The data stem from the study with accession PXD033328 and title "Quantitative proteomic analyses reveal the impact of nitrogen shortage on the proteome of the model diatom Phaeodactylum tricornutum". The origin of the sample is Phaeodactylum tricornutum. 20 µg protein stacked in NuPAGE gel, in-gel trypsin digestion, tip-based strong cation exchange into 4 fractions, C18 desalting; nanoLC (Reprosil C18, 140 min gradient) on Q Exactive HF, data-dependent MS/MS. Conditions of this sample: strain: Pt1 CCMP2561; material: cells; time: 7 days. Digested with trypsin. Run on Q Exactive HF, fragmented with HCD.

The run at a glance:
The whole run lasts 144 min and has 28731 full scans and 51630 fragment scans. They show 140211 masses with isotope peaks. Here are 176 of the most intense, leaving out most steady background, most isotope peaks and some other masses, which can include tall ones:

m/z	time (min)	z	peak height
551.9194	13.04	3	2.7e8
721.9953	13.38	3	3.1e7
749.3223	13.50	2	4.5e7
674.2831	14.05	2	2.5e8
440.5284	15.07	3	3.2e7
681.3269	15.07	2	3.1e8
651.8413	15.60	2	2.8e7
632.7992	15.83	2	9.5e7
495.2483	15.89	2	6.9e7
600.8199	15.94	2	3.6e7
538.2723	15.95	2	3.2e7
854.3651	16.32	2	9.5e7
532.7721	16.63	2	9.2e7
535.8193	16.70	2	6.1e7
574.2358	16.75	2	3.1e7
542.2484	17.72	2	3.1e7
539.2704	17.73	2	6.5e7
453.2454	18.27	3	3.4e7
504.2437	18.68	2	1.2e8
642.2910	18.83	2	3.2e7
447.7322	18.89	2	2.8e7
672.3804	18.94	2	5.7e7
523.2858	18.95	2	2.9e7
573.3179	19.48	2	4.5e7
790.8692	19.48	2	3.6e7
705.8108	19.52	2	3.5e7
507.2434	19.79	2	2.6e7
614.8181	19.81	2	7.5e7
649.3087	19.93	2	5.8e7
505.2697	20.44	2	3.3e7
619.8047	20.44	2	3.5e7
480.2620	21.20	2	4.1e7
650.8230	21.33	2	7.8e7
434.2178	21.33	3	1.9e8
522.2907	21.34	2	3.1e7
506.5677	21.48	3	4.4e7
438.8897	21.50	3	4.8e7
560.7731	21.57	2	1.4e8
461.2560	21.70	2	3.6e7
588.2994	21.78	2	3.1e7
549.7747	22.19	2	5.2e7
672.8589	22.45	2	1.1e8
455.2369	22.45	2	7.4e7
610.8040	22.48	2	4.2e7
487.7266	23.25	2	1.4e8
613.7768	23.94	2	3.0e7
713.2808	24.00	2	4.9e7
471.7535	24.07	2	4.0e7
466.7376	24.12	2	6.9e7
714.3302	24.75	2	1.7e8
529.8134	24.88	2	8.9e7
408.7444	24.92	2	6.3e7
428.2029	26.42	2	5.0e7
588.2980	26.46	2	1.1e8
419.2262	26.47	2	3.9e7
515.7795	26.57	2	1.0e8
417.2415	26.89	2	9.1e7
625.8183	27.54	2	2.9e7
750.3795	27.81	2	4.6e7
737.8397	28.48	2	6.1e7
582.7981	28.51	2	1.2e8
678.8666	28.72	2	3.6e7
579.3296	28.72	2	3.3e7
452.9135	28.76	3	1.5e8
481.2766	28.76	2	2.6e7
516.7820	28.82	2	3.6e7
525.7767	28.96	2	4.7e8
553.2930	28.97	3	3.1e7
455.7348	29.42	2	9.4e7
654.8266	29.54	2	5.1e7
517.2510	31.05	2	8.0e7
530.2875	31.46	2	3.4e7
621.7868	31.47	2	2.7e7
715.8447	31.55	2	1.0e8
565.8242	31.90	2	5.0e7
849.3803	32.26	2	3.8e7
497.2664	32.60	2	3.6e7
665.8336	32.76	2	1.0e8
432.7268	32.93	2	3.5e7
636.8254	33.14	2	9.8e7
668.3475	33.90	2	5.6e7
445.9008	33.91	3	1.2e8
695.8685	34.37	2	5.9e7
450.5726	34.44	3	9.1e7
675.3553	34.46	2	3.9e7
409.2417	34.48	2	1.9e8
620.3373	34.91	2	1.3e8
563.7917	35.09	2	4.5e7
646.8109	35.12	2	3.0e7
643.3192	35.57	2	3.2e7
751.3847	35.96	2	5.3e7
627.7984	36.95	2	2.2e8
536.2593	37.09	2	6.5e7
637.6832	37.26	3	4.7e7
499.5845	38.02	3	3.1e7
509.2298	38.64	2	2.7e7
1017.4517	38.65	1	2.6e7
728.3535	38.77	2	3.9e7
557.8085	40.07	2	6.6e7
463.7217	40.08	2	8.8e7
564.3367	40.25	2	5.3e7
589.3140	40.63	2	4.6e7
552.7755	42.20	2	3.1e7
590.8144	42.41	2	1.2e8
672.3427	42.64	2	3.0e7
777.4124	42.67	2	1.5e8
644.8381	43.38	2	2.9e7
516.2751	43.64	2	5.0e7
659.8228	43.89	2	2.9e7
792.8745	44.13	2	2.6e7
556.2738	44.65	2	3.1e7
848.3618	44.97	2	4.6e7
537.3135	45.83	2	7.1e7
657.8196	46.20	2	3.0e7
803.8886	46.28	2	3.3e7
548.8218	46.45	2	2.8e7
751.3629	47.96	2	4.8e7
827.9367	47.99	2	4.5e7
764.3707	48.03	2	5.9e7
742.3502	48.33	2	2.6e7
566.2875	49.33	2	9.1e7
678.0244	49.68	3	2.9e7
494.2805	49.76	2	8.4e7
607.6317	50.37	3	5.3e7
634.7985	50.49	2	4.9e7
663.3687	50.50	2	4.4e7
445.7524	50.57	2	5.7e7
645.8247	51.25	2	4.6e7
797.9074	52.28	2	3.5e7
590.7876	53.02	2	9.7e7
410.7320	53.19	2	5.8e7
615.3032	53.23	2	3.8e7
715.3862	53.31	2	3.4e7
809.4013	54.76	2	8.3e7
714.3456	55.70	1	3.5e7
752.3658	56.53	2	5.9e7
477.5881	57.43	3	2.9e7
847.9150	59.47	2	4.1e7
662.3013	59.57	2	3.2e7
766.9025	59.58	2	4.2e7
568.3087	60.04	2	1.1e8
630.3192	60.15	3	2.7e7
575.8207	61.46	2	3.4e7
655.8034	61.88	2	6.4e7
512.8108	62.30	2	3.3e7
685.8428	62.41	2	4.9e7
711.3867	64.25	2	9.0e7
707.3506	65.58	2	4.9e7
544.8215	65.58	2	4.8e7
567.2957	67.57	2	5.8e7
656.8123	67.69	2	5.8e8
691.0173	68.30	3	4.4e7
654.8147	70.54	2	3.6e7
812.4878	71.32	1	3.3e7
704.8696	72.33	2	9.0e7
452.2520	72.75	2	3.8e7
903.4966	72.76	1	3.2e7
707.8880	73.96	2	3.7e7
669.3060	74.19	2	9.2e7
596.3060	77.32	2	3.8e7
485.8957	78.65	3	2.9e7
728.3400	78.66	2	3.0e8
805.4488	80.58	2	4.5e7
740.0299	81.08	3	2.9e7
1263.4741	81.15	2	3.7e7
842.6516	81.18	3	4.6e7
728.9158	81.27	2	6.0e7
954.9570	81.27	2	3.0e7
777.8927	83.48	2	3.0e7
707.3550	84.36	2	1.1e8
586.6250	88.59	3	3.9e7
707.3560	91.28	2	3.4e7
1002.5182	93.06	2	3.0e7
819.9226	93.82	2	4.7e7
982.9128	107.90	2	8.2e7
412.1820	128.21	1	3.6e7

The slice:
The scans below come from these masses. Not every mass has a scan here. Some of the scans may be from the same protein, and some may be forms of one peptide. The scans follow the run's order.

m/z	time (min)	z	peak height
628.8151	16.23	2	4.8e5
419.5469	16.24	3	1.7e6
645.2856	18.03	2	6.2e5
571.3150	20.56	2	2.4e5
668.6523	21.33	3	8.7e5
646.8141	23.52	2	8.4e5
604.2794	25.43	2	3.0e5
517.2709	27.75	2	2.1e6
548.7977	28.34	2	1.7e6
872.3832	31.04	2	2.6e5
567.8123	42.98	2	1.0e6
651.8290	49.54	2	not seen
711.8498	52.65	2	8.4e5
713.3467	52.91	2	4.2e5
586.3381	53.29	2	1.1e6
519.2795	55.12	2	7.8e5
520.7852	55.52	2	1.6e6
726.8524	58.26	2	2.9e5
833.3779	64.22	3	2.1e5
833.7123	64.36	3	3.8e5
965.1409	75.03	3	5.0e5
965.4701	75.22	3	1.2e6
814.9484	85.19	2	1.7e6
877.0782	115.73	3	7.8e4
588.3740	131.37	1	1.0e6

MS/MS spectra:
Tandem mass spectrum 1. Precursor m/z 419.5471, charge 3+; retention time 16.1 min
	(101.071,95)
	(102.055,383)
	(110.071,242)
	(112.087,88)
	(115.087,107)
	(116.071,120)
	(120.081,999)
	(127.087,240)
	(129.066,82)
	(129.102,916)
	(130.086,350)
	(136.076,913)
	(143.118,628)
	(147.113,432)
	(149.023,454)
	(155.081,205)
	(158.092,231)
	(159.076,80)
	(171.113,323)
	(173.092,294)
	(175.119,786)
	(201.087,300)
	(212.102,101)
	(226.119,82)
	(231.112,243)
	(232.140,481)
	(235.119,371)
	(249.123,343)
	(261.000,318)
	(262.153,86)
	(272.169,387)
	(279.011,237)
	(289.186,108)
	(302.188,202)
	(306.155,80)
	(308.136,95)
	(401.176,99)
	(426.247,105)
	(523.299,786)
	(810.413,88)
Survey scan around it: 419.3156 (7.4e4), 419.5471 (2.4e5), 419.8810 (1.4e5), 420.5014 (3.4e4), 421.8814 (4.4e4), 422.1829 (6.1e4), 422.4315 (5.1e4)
Peak identities: 147.113 y1 +K, 289.186 y3 +AA, 426.247 y4 +H, 523.299 y5 +P, 262.153 y5²⁺, 810.413 y8 +ATD, 171.113 b2 +VA, 129.102 y1-H2O, 130.086 y1-NH3, 143.118 a2, 306.155 internal PHA, 102.055 immonium E, 110.071 immonium H, 120.081 immonium F
First choice: VAEFATDPHAAK
Estimated confidence: 99%
Next best: nothing close
From: Uncharacterized protein (PTTT1_LOCUS16408, A0A8J9X2U7)

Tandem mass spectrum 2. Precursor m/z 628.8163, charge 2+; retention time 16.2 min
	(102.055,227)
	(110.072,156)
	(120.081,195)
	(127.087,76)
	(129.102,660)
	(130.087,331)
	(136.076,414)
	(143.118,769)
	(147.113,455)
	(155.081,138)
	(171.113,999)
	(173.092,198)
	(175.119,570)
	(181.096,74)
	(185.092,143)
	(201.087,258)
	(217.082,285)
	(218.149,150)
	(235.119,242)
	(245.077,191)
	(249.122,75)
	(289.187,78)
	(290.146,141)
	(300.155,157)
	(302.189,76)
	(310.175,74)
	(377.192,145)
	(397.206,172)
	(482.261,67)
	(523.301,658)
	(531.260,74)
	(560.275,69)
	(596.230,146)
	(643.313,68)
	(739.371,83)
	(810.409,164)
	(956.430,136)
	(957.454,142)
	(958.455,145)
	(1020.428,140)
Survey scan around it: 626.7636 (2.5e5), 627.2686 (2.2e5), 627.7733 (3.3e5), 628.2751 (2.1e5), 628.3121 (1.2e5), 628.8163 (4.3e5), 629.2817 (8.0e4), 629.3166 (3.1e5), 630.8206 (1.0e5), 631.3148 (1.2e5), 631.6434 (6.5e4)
Same neutral mass as scan 1, at another charge and at about the same time. Shared peaks include that scan's b2, y1, y3, y5 and y8.
Peak identities: 147.113 y1 +K, 218.149 y2 +A, 289.187 y3 +A, 523.301 y5 +PH, 739.371 y7 +TD, 810.409 y8 +A, 171.113 b2 +VA, 300.155 b3 +E, 129.102 y1-H2O, 130.087 y1-NH3, 143.118 a2, 155.081 internal AT-H2O, 173.092 internal AT, 201.087 internal AE, 217.082 internal TD, 235.119 internal PH, 377.192 internal PHAA, 102.055 immonium E, 110.072 immonium H, 120.081 immonium F
First choice: VAEFATDPHAAK
Estimated confidence: 99%
Next best: nothing close
From: Uncharacterized protein (PTTT1_LOCUS16408, A0A8J9X2U7)

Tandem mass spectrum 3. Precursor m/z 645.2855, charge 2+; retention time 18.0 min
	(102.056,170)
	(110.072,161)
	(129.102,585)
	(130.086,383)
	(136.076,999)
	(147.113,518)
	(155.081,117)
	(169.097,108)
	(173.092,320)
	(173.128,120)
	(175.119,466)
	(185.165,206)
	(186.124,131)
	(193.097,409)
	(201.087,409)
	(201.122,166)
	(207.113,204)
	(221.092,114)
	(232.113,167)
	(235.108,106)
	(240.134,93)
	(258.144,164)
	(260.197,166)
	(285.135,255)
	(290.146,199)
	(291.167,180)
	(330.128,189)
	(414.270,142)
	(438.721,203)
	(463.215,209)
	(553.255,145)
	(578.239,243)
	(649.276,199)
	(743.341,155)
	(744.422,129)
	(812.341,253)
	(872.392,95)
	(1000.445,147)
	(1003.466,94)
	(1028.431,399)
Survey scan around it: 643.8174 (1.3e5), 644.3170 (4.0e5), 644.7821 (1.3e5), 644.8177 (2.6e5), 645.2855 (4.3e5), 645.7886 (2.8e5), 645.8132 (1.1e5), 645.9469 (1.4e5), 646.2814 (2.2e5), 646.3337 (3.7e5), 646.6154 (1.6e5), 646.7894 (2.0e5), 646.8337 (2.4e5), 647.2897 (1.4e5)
Peak identities: 147.113 y1 +K, 291.167 y3 +GS, 463.215 y5 +GD, 578.239 y6 +N(+0.98), 649.276 y7 +A, 812.341 y8 +Y, 221.092 b2 +GY, 129.102 y1-H2O, 130.086 y1-NH3, 193.097 a2, 240.134 internal TGV-H2O, 258.144 internal TGV, 136.076 immonium Y
First choice: GYTGVYAN(+0.98)GDGSK
Estimated confidence: 99%
Next best: nothing close
From: Aliphatic amidase (PHATRDRAFT_54969, B7G8X8)

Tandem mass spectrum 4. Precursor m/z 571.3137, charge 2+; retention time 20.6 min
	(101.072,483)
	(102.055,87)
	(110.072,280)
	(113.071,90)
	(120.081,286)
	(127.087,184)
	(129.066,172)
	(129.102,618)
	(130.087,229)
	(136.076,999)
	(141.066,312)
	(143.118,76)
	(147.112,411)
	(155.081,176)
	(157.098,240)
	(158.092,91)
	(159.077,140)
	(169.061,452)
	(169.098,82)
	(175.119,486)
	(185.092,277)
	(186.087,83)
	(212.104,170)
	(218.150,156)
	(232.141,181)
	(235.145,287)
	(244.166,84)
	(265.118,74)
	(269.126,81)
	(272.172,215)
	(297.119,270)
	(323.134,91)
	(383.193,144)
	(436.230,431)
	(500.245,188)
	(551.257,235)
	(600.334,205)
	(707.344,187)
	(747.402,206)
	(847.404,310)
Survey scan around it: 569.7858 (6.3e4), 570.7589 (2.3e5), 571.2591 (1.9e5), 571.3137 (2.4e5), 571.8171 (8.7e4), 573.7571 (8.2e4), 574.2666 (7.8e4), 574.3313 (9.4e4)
Peak identities: 147.112 y1 +K, 218.150 y2 +A, 600.334 y6, 129.102 y1-H2O, 130.087 y1-NH3, 101.072 a1
First choice: QAGTLAPAVDAK
Estimated confidence: 60%
Next best: nothing close
From: Pre-mRNA-splicing factor SLU7 (PTTT1_LOCUS6717, A0A8J9S371), if the peptide is right

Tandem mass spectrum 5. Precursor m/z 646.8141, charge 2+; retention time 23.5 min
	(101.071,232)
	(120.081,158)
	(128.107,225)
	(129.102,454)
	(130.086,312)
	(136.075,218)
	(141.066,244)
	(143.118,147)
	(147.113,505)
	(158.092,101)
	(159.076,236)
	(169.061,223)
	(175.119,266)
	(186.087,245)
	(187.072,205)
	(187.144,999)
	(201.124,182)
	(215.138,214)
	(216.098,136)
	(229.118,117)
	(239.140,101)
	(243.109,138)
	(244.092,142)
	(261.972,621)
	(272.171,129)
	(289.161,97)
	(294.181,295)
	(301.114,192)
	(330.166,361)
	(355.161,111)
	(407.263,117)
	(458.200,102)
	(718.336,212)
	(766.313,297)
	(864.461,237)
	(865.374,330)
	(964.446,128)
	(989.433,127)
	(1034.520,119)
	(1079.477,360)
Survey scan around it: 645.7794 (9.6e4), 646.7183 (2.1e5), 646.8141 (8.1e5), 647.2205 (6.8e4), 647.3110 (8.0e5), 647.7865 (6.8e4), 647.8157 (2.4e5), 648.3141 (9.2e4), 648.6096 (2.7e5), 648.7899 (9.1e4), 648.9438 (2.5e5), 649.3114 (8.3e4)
Peak identities: 147.113 y1 +K, 294.181 y2 +F, 407.263 y3 +L, 864.461 y7, 186.087 b2 +AN, 301.114 b3 +D, 129.102 y1-H2O, 130.086 y1-NH3, 169.061 b2-NH3, 158.092 a2, 458.200 internal QSQN, 101.071 immonium Q, 120.081 immonium F
First choice: ANDQSQNQLFK
Estimated confidence: 99%
Next best: nothing close
From: Aliphatic amidase (PHATRDRAFT_54969, B7G8X8)
Another precursor seems to contribute: TIDVVC(+57.02)TSENR [z=2] - 175.119 y1, 215.138 b2, 289.161 y2, 330.166 b3, 766.313 y6, 964.446 y8, 1079.477 y9

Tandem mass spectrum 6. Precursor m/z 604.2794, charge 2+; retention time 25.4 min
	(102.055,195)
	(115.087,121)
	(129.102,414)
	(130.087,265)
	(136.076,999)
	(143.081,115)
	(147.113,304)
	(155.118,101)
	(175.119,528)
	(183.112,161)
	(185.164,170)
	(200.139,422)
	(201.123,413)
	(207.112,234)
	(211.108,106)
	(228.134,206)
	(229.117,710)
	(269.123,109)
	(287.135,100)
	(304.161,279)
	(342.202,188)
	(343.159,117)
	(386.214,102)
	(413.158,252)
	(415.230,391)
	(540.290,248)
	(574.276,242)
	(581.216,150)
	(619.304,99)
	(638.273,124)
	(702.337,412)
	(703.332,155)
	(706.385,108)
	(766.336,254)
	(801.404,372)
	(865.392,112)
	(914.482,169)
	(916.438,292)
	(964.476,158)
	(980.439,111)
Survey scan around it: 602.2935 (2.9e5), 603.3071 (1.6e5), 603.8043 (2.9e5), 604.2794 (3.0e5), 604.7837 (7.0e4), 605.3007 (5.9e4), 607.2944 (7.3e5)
Peak identities: 175.119 y1 +R, 619.304 y5, 766.336 y6 +M(+15.99), 865.392 y7 +V, 980.439 y8 +D, 228.134 b2 +NL, 343.159 b3 +D, 702.337 y6-CH4SO, 801.404 y7-CH4SO, 916.438 y8-CH4SO, 211.108 b2-NH3, 200.139 a2, 102.055 immonium E
First choice: NLDVM(+15.99)EEVSR
Estimated confidence: 90%
Next best: nothing close
From: Nucleolar protein 56 (PTTT1_LOCUS44612, A0A8J9X636)

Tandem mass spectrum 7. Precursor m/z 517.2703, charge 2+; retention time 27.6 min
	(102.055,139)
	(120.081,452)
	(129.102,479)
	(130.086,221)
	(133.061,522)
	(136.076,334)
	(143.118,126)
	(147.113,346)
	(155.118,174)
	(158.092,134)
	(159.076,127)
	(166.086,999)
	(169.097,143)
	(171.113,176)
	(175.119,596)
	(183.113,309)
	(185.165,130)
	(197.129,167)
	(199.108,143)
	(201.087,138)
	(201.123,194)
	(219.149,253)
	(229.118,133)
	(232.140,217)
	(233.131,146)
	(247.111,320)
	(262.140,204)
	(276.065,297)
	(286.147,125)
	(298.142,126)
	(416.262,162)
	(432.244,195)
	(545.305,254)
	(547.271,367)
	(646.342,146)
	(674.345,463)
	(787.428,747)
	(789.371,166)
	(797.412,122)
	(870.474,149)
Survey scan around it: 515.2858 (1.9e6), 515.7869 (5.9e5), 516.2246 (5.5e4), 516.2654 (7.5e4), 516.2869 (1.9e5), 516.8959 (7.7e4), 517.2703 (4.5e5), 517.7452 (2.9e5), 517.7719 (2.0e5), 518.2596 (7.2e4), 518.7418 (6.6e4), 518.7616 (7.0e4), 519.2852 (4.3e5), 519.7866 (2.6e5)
Peak identities: 175.119 y1 +R, 416.262 y3 +LQ, 545.305 y4 +E, 674.345 y5 +E, 787.428 y6 +I, 247.111 b2 +VM(+15.99), 158.092 y1-NH3, 286.147 y2-NH3, 183.113 b2-CH4SO, 102.055 immonium E
First choice: VM(+15.99)IEELQR
Estimated confidence: 99%
Next best: nothing close
From: BZIP domain-containing protein (PTTT1_LOCUS26156, A0A8J9SN82)

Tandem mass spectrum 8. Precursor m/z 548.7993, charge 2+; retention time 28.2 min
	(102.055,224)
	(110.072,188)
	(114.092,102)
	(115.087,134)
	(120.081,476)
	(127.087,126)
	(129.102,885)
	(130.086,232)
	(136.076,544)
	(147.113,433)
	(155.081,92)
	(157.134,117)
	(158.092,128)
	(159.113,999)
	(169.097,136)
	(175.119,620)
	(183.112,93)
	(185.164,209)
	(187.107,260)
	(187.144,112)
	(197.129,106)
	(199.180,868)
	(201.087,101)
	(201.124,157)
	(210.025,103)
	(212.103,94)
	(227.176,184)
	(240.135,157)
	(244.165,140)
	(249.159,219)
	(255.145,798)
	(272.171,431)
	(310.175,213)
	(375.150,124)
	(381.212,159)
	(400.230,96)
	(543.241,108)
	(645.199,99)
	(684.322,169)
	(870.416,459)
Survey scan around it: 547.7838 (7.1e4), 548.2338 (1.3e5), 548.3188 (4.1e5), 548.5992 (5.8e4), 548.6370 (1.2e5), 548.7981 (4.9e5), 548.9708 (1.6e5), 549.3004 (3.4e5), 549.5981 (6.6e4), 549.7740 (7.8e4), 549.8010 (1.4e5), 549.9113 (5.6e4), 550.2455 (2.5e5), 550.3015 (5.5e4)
Peak identities: 147.113 y1 +K, 310.175 y2 +Y, 381.212 y3 +A, 684.322 y6 +SSE, 870.416 y8 +SV, 227.176 b2 +II, 129.102 y1-H2O, 130.086 y1-NH3, 199.180 a2, 375.150 internal SSEA, 102.055 immonium E, 136.076 immonium Y
First choice: IISVSSEAYK
Estimated confidence: 99%
Next best: nothing close
From: Uncharacterized protein (PTTT1_LOCUS16408, A0A8J9X2U7)

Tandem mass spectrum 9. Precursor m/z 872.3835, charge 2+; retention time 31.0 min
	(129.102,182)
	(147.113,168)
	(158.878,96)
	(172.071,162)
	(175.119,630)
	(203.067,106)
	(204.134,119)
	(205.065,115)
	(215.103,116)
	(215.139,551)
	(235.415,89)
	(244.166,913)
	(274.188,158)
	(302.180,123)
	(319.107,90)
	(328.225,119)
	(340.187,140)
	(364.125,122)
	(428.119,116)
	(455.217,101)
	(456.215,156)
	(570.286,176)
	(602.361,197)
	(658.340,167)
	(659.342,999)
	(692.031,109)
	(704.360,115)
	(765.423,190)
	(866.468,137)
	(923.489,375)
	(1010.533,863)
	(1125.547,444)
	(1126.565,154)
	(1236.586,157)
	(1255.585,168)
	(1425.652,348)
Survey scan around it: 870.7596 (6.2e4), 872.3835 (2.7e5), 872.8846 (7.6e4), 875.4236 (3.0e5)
Peak identities: 175.119 y1 +R, 274.188 y2 +V, 602.361 y5 +TNL, 765.423 y6 +Y, 866.468 y7 +T, 923.489 y8 +G, 1010.533 y9 +S, 1125.547 y10 +D, 1425.652 y13 +GNE, 172.071 b2 +GN, 319.107 b3 +M(+15.99), 1236.586 y11-H2O, 203.067 internal DS, 205.065 internal M(+15.99)G
First choice: GNM(+15.99)GNEDSGTYTNLVR
Estimated confidence: 99%
Next best: nothing close
From: Late endosomal/lysosomal adaptor and MAPK and MTOR activator 5 (PTTT1_LOCUS27131, A0A8J9T7F8)

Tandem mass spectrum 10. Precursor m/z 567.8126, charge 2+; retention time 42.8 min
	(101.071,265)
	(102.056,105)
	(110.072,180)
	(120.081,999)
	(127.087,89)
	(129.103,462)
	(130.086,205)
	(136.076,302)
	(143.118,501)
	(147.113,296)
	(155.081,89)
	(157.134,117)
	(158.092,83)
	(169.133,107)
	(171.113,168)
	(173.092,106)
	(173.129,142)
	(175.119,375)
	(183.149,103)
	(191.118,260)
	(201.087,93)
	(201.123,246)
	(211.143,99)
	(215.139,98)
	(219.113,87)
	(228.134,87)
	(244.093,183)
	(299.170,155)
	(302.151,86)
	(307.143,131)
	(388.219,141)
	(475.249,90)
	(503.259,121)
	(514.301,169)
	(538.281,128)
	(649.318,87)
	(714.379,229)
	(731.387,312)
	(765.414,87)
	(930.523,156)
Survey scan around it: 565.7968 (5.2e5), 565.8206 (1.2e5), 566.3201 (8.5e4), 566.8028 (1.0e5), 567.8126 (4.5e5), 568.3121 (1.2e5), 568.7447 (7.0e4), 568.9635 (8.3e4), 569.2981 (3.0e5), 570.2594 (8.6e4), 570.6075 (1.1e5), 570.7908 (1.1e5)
Peak identities: 147.113 y1 +K, 538.281 y4 +DYL, 765.414 y6 +VQ, 171.113 b2 +AV, 299.170 b3 +Q, 129.103 y1-H2O, 130.086 y1-NH3, 649.318 y5-NH3, 143.118 a2, 101.071 immonium Q, 136.076 immonium Y
First choice: AVQAVQDYLK
Estimated confidence: 99%
Next best: nothing close
From: Uncharacterized protein (PTTT1_LOCUS16408, A0A8J9X2U7)

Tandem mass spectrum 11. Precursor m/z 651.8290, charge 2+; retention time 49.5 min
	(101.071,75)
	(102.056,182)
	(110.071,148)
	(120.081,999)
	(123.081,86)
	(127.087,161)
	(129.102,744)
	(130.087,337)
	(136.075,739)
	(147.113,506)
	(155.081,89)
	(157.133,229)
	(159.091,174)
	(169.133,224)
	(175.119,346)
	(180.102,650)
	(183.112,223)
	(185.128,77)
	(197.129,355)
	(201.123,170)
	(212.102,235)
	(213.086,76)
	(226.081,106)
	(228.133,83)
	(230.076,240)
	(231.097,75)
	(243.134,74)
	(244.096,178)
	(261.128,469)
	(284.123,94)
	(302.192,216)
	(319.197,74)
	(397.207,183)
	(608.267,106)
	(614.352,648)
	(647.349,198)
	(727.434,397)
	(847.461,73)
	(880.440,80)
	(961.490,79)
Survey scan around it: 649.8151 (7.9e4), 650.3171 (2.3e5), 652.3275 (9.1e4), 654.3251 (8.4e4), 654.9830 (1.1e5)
Peak identities: 147.113 y1 +K, 319.197 y3 +AT, 647.349 y6 +AAW, 847.461 y8 +SL, 244.096 b2 +EN, 129.102 y1-H2O, 130.087 y1-NH3, 226.081 b2-H2O, 102.056 a1, 159.091 immonium W
First choice: ENPNSLAAWATK isolated at M+1
Estimated confidence: 80%
Next best: nothing close
From: Uncharacterized protein (PHATRDRAFT_48181, B7G691), if the peptide is right

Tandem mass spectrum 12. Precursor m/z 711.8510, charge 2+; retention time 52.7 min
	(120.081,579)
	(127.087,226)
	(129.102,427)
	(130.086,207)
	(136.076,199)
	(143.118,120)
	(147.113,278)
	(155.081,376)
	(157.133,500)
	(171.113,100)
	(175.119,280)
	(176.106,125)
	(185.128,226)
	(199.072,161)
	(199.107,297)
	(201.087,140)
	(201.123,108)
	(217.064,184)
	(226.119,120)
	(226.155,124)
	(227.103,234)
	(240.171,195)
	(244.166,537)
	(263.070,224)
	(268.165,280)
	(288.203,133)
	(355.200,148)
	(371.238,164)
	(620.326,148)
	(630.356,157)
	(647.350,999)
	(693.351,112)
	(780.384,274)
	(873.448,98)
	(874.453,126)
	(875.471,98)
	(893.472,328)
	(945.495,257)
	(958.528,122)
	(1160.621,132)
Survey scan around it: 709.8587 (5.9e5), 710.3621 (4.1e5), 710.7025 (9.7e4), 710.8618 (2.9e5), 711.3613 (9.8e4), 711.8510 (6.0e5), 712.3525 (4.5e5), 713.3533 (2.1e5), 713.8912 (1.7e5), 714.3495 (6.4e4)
Peak identities: 147.113 y1 +K, 244.166 y2 +P, 693.351 y6, 780.384 y7 +S, 893.472 y8 +L, 1160.621 y11 +PGI, 263.070 b2 +M(+15.99)D, 129.102 y1-H2O, 130.086 y1-NH3, 226.155 y2-H2O, 355.200 y3-NH3, 875.471 y8-H2O, 199.072 b2-CH4SO, 268.165 internal PGI, 120.081 immonium F
First choice: M(+15.99)DPGILSSSFQPK
Estimated confidence: 99%
Next best: nothing close
From: H/ACA ribonucleoprotein complex subunit (PTTT1_LOCUS2394, A0A8J9X2L0)

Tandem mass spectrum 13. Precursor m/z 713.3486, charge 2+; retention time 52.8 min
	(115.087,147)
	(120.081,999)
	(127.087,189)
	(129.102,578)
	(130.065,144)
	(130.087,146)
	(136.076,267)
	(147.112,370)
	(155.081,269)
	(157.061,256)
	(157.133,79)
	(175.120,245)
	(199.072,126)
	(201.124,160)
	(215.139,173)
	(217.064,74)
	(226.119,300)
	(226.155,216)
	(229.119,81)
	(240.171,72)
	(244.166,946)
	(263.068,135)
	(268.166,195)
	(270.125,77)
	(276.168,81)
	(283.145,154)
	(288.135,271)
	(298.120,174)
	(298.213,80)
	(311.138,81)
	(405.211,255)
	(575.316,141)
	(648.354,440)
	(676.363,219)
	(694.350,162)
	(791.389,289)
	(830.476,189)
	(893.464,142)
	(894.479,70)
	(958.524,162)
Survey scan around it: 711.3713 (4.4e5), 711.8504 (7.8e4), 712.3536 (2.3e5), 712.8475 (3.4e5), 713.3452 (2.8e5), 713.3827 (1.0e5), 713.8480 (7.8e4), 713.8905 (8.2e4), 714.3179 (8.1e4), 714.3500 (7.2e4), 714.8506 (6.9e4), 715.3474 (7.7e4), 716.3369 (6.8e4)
Peak identities: 147.112 y1 +K, 244.166 y2 +P, 893.464 y8, 263.068 b2 +M(+15.99)D, 129.102 y1-H2O, 130.087 y1-NH3, 226.155 y2-H2O, 199.072 b2-CH4SO, 268.166 internal PGI, 120.081 immonium F
First choice: M(+15.99)DPGILSSSFQPK isolated at M+3
Estimated confidence: 25%
Next best: M(+15.99)DPGILSSSFQ(+0.98)PK isolated at M+2 (confidence 15%)
From: H/ACA ribonucleoprotein complex subunit (PTTT1_LOCUS2394, A0A8J9X2L0), if the peptide is right

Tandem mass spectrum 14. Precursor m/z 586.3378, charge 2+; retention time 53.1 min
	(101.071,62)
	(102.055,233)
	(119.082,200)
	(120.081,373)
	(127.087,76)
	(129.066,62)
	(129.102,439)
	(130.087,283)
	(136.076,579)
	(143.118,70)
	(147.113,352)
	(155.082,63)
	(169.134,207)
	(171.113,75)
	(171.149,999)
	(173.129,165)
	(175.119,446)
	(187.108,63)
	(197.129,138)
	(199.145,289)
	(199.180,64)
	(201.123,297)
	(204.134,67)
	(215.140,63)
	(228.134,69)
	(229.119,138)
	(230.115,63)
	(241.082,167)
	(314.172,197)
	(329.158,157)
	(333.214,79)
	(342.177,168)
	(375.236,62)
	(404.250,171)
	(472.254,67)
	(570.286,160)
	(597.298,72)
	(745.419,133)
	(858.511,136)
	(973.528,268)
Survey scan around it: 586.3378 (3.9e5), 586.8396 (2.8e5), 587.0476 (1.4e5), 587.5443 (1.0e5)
Peak identities: 147.113 y1 +K, 333.214 y3 +SV, 404.250 y4 +A, 745.419 y7 +NNL, 858.511 y8 +L, 973.528 y9 +D, 199.145 b2 +VV, 314.172 b3 +D, 129.102 y1-H2O, 130.087 y1-NH3, 171.149 a2, 342.177 internal LNN
First choice: VVDLNNLASVK
Estimated confidence: 99%
Next best: nothing close
From: Uncharacterized protein (PTTT1_LOCUS16408, A0A8J9X2U7)

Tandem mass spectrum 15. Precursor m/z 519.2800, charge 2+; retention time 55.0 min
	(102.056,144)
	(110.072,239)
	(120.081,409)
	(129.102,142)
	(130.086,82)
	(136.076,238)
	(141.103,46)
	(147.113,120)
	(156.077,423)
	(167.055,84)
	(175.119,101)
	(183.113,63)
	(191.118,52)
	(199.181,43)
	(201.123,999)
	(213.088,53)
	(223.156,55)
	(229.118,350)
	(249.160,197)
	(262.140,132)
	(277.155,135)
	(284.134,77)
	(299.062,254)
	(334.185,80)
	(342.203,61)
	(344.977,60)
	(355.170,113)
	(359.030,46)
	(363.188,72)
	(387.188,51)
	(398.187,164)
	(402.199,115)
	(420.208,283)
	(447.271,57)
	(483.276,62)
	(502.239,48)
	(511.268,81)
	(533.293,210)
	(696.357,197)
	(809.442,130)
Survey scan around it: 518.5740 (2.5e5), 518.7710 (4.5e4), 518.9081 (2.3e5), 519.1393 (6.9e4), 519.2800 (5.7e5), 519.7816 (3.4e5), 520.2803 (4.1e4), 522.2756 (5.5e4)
Peak identities: 147.113 y1 +K, 262.140 y2 +D, 363.188 y3 +T, 420.208 y4 +G, 533.293 y5 +I, 696.357 y6 +Y, 809.442 y7 +L, 229.118 b2 +DL, 342.203 b3 +L, 129.102 y1-H2O, 130.086 y1-NH3, 402.199 y4-H2O, 201.123 a2, 249.160 internal LY-CO, 277.155 internal LY, 387.188 internal IGTD, 136.076 immonium Y
First choice: DLLYIGTDK
Estimated confidence: 99%
Next best: nothing close
From: H/ACA ribonucleoprotein complex subunit (PTTT1_LOCUS2394, A0A8J9X2L0)
Another precursor seems to contribute: M(+15.99)LHIPDEEAFAGAH [z=3] - 156.077 y1, 284.134 y3, 355.170 y4, 398.187 b3, 502.239 y5, 511.268 b4

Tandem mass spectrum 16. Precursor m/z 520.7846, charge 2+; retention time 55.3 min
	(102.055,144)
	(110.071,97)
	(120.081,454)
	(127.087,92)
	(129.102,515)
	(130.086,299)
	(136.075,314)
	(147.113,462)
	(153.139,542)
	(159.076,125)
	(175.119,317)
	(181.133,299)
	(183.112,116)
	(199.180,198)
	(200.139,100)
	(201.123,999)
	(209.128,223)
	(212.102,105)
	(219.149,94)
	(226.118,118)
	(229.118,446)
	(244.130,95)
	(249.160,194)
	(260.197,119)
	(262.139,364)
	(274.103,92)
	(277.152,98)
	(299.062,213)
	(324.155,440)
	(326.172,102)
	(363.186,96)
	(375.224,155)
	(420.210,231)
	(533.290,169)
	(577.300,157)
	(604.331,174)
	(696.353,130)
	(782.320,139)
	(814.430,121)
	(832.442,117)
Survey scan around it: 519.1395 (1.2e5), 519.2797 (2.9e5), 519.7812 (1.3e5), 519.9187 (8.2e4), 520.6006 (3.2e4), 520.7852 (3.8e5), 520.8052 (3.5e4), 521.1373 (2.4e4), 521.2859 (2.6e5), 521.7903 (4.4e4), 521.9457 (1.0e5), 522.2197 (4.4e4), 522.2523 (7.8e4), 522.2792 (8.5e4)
Peak identities: 147.113 y1 +K, 262.139 y2 +D, 363.186 y3 +T, 420.210 y4 +G, 533.290 y5 +I, 696.353 y6 +Y, 229.118 b2 +DL, 129.102 y1-H2O, 130.086 y1-NH3, 244.130 y2-H2O, 201.123 a2, 274.103 internal GTD, 136.075 immonium Y
First choice: DLLYIGTDK isolated at M+3
Estimated confidence: 99%
Next best: nothing close
From: H/ACA ribonucleoprotein complex subunit (PTTT1_LOCUS2394, A0A8J9X2L0)

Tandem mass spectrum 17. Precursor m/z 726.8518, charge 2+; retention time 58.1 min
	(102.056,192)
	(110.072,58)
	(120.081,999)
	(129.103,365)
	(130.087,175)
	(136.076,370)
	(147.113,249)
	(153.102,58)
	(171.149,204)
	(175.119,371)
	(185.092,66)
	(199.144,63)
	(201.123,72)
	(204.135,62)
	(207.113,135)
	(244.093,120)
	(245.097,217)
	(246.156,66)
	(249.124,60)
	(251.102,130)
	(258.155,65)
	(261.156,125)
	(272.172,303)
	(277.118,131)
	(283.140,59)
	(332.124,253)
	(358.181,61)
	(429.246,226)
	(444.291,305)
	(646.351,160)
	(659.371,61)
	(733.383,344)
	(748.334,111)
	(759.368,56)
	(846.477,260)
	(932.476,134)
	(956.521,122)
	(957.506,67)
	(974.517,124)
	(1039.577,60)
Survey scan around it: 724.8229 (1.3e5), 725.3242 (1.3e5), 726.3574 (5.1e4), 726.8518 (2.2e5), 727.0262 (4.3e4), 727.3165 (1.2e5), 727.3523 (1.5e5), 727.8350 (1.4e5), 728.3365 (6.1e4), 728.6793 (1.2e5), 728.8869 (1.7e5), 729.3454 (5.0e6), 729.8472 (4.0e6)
Peak identities: 175.119 y1 +R, 444.291 y4 +GVI, 646.351 y6 +SD, 733.383 y7 +S, 846.477 y8 +L, 974.517 y9 +Q, 956.521 y9-H2O, 957.506 y9-NH3, 332.124 b3-H2O, 201.123 internal LS, 249.124 internal FE-CO, 277.118 internal FE, 102.056 immonium E, 120.081 immonium F
First choice: DSFEQLSSDGVIR
Estimated confidence: 99%
Next best: nothing close
From: Uncharacterized protein (PHATRDRAFT_48181, B7G691)

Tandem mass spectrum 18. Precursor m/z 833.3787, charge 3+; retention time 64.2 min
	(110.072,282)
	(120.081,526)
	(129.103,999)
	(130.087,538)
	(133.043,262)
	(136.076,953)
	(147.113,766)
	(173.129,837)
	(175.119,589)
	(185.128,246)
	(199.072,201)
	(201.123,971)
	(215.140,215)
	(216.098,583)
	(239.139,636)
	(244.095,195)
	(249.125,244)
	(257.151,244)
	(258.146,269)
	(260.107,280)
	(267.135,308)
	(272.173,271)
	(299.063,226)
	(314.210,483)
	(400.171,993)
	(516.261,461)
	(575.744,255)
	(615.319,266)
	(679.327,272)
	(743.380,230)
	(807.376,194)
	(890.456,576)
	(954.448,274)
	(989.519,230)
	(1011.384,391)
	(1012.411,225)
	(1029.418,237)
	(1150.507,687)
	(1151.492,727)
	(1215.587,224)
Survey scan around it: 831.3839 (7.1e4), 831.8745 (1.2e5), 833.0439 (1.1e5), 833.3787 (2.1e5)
Peak identities: 175.119 y1 +R, 272.173 y2 +P, 516.261 y4 +PM(+15.99), 679.327 y5 +Y, 807.376 y6 +Q, 954.448 y7 +F, 1029.418 b10, 743.380 y6-CH4SO, 890.456 y7-CH4SO, 989.519 y8-CH4SO, 1011.384 b10-H2O, 258.146 internal TVG, 110.072 immonium H, 120.081 immonium F, 133.043 immonium C(cam), 136.076 immonium Y
First choice: HGDISSSEDTVGVC(+57.02)VFQYPM(+15.99)PR isolated at M+1
Estimated confidence: 90%
Next best: nothing close
From: Aliphatic amidase (PHATRDRAFT_54969, B7G8X8)

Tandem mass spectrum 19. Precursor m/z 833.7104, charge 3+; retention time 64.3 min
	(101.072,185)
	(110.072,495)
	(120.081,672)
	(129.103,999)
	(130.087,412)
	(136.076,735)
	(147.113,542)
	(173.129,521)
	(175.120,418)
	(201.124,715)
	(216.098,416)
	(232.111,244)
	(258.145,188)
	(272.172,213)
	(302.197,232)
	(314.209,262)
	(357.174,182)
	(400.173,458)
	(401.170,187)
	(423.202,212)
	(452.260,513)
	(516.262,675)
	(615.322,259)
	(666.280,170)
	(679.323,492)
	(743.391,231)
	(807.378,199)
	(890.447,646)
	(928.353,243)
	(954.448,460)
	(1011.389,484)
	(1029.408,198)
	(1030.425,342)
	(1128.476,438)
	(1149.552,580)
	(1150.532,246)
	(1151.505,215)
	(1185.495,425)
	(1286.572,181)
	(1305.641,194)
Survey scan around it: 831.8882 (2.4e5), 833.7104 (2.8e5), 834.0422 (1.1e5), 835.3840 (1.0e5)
Peak identities: 175.120 y1 +R, 272.172 y2 +P, 516.262 y4 +PM(+15.99), 679.323 y5 +Y, 807.378 y6 +Q, 954.448 y7 +F, 423.202 b4, 928.353 b9, 1029.408 b10 +T, 1128.476 b11 +V, 1185.495 b12 +G, 452.260 y4-CH4SO, 615.322 y5-CH4SO, 890.447 y7-CH4SO, 1149.552 y9-CH4SO, 1305.641 y11-CH4SO, 666.280 b7-H2O, 1011.389 b10-H2O, 173.129 internal IS-CO, 201.124 internal IS, 258.145 internal TVG, 101.072 immonium Q, 110.072 immonium H, 120.081 immonium F, 136.076 immonium Y
First choice: HGDISSSEDTVGVC(+57.02)VFQYPM(+15.99)PR isolated at M+2
Estimated confidence: 99%
Next best: nothing close
From: Aliphatic amidase (PHATRDRAFT_54969, B7G8X8)

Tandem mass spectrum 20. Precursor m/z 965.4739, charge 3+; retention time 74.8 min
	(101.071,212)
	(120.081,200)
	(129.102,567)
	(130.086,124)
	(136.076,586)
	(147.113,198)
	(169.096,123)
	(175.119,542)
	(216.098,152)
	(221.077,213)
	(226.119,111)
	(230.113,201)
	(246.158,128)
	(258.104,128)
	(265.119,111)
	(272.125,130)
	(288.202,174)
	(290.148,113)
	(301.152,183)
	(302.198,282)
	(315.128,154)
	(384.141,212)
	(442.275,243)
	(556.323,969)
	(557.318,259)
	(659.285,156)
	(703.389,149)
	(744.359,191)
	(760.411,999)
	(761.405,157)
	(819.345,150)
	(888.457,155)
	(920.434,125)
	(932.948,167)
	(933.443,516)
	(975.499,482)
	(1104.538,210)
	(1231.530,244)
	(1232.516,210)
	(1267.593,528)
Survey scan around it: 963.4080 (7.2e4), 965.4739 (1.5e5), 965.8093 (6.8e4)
Peak identities: 175.119 y1 +R, 246.158 y2 +A, 556.323 y6, 703.389 y7 +F, 760.411 y8 +G, 888.457 y9 +Q, 975.499 y10 +S, 1104.538 y11 +E, 1267.593 y12 +Y, 216.098 b2 +TN, 169.096 internal PA, 230.113 internal TQ, 301.152 internal ATQ, 101.071 immonium Q, 120.081 immonium F, 136.076 immonium Y
First choice: TNSEQVQAQAVATQAVYESQGFPAAAAR isolated at M+1
Estimated confidence: 85%
Next best: nothing close
From: BZIP domain-containing protein (PTTT1_LOCUS26156, A0A8J9SN82)

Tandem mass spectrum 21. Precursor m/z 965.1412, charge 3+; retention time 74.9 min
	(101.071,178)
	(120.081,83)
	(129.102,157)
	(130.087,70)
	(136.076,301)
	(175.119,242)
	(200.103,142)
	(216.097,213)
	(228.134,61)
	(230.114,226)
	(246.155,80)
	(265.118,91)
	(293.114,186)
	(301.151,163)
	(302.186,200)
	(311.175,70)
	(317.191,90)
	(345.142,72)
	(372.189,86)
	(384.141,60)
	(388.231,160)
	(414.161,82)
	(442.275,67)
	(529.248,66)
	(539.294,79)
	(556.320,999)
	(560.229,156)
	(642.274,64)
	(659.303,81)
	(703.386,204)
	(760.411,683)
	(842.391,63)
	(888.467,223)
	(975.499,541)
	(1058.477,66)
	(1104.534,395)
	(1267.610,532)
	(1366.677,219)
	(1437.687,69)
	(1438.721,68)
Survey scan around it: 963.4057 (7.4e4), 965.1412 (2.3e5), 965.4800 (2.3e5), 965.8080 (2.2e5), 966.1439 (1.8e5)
Peak identities: 175.119 y1 +R, 246.155 y2 +A, 317.191 y3 +A, 388.231 y4 +A, 556.320 y6 +PA, 703.386 y7 +F, 760.411 y8 +G, 888.467 y9 +Q, 975.499 y10 +S, 1104.534 y11 +E, 1267.610 y12 +Y, 1366.677 y13 +V, 1437.687 y14 +A, 216.097 b2 +TN, 560.229 b5 +SEQ, 659.303 b6 +V, 539.294 y6-NH3, 372.189 y8-NH3²⁺, 414.161 b4-H2O, 642.274 b6-NH3, 200.103 internal QA, 228.134 internal QV, 230.114 internal TQ, 265.118 internal YE-CO, 293.114 internal YE, 301.151 internal ATQ, 345.142 internal SEQ, 101.071 immonium Q, 120.081 immonium F, 136.076 immonium Y
First choice: TNSEQVQAQAVATQAVYESQGFPAAAAR
Estimated confidence: 99%
Next best: nothing close
From: BZIP domain-containing protein (PTTT1_LOCUS26156, A0A8J9SN82)

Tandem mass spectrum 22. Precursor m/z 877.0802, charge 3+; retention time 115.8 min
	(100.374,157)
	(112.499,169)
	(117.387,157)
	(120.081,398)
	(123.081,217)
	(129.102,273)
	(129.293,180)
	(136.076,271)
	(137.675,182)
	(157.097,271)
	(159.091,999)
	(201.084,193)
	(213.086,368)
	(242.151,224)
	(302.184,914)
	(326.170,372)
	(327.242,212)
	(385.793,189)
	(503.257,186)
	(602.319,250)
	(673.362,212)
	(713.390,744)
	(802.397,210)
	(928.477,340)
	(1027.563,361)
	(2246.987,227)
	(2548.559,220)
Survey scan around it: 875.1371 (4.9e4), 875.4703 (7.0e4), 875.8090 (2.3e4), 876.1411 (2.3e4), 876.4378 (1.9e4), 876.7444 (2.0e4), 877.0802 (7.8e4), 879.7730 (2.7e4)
Peak identities: 503.257 y4, 713.390 y6 +PL, 928.477 y8 +TN, 1027.563 y9 +V, 157.097 b2 +GV, 129.102 a2, 120.081 immonium F, 136.076 immonium Y, 159.091 immonium W
First choice: GVAEC(+57.02)PFEFYNTWVTNPLEAQR isolated at M+1
Estimated confidence: 60%
Next best: nothing close
From: Aliphatic amidase (PHATRDRAFT_54969, B7G8X8), if the peptide is right

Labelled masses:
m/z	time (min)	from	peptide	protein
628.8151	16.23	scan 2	VAEFATDPHAAK	Uncharacterized protein (A0A8J9X2U7)
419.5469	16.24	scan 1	VAEFATDPHAAK	Uncharacterized protein (A0A8J9X2U7)
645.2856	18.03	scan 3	GYTGVYAN(+0.98)GDGSK	Aliphatic amidase (B7G8X8)
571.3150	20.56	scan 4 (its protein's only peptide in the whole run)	QAGTLAPAVDAK (uncertain)	Pre-mRNA-splicing factor SLU7 (A0A8J9S371), if the peptide is right (rests on one peptide)
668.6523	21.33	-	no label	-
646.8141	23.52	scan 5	ANDQSQNQLFK	Aliphatic amidase (B7G8X8)
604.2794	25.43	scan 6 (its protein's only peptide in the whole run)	NLDVM(+15.99)EEVSR	Nucleolar protein 56 (A0A8J9X636) (rests on one peptide)
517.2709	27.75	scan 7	VM(+15.99)IEELQR	BZIP domain-containing protein (A0A8J9SN82)
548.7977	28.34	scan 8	IISVSSEAYK	Uncharacterized protein (A0A8J9X2U7)
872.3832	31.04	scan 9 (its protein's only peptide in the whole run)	GNM(+15.99)GNEDSGTYTNLVR	Late endosomal/lysosomal adaptor and MAPK and MTOR activator 5 (A0A8J9T7F8) (rests on one peptide)
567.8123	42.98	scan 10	AVQAVQDYLK	Uncharacterized protein (A0A8J9X2U7)
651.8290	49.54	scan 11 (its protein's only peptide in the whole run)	ENPNSLAAWATK isolated at M+1 (uncertain)	Uncharacterized protein (B7G691), if the peptide is right (rests on one peptide)
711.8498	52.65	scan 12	M(+15.99)DPGILSSSFQPK	H/ACA ribonucleoprotein complex subunit (A0A8J9X2L0)
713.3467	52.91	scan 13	M(+15.99)DPGILSSSFQPK isolated at M+3 (only a guess)	H/ACA ribonucleoprotein complex subunit (A0A8J9X2L0), if the peptide is right
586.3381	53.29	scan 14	VVDLNNLASVK	Uncharacterized protein (A0A8J9X2U7)
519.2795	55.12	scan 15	DLLYIGTDK	H/ACA ribonucleoprotein complex subunit (A0A8J9X2L0)
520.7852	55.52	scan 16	DLLYIGTDK isolated at M+3	H/ACA ribonucleoprotein complex subunit (A0A8J9X2L0)
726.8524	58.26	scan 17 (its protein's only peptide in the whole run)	DSFEQLSSDGVIR	Uncharacterized protein (B7G691) (rests on one peptide)
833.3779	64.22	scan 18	HGDISSSEDTVGVC(+57.02)VFQYPM(+15.99)PR isolated at M+1	Aliphatic amidase (B7G8X8)
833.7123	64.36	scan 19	HGDISSSEDTVGVC(+57.02)VFQYPM(+15.99)PR isolated at M+2	Aliphatic amidase (B7G8X8)
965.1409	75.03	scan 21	TNSEQVQAQAVATQAVYESQGFPAAAAR	BZIP domain-containing protein (A0A8J9SN82)
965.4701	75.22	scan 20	TNSEQVQAQAVATQAVYESQGFPAAAAR isolated at M+1	BZIP domain-containing protein (A0A8J9SN82)
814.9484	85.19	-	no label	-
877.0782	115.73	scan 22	GVAEC(+57.02)PFEFYNTWVTNPLEAQR isolated at M+1 (uncertain)	Aliphatic amidase (B7G8X8), if the peptide is right
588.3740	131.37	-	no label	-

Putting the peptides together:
- Scans 1, 2, 8, 10 and 14: 4 peptides of Uncharacterized protein (PTTT1_LOCUS16408, A0A8J9X2U7). These scans cover residues 85-94, 108-118, 179-188 and 323-334 of its 352 residues.
- Scans 3, 5, 18 and 19: 3 peptides of Aliphatic amidase (PHATRDRAFT_54969, B7G8X8). These scans cover residues 4-25, 270-280 and 285-297 of its 357 residues. Scan 22 may belong here too.
- Scans 7, 20 and 21: 2 peptides of BZIP domain-containing protein (PTTT1_LOCUS26156, A0A8J9SN82). These scans cover residues 25-32 and 95-122 of its 269 residues.
- Scans 12, 15 and 16: 2 peptides of H/ACA ribonucleoprotein complex subunit (PTTT1_LOCUS2394, A0A8J9X2L0). These scans cover residues 57-78 of its 87 residues. Scan 13 may belong here too.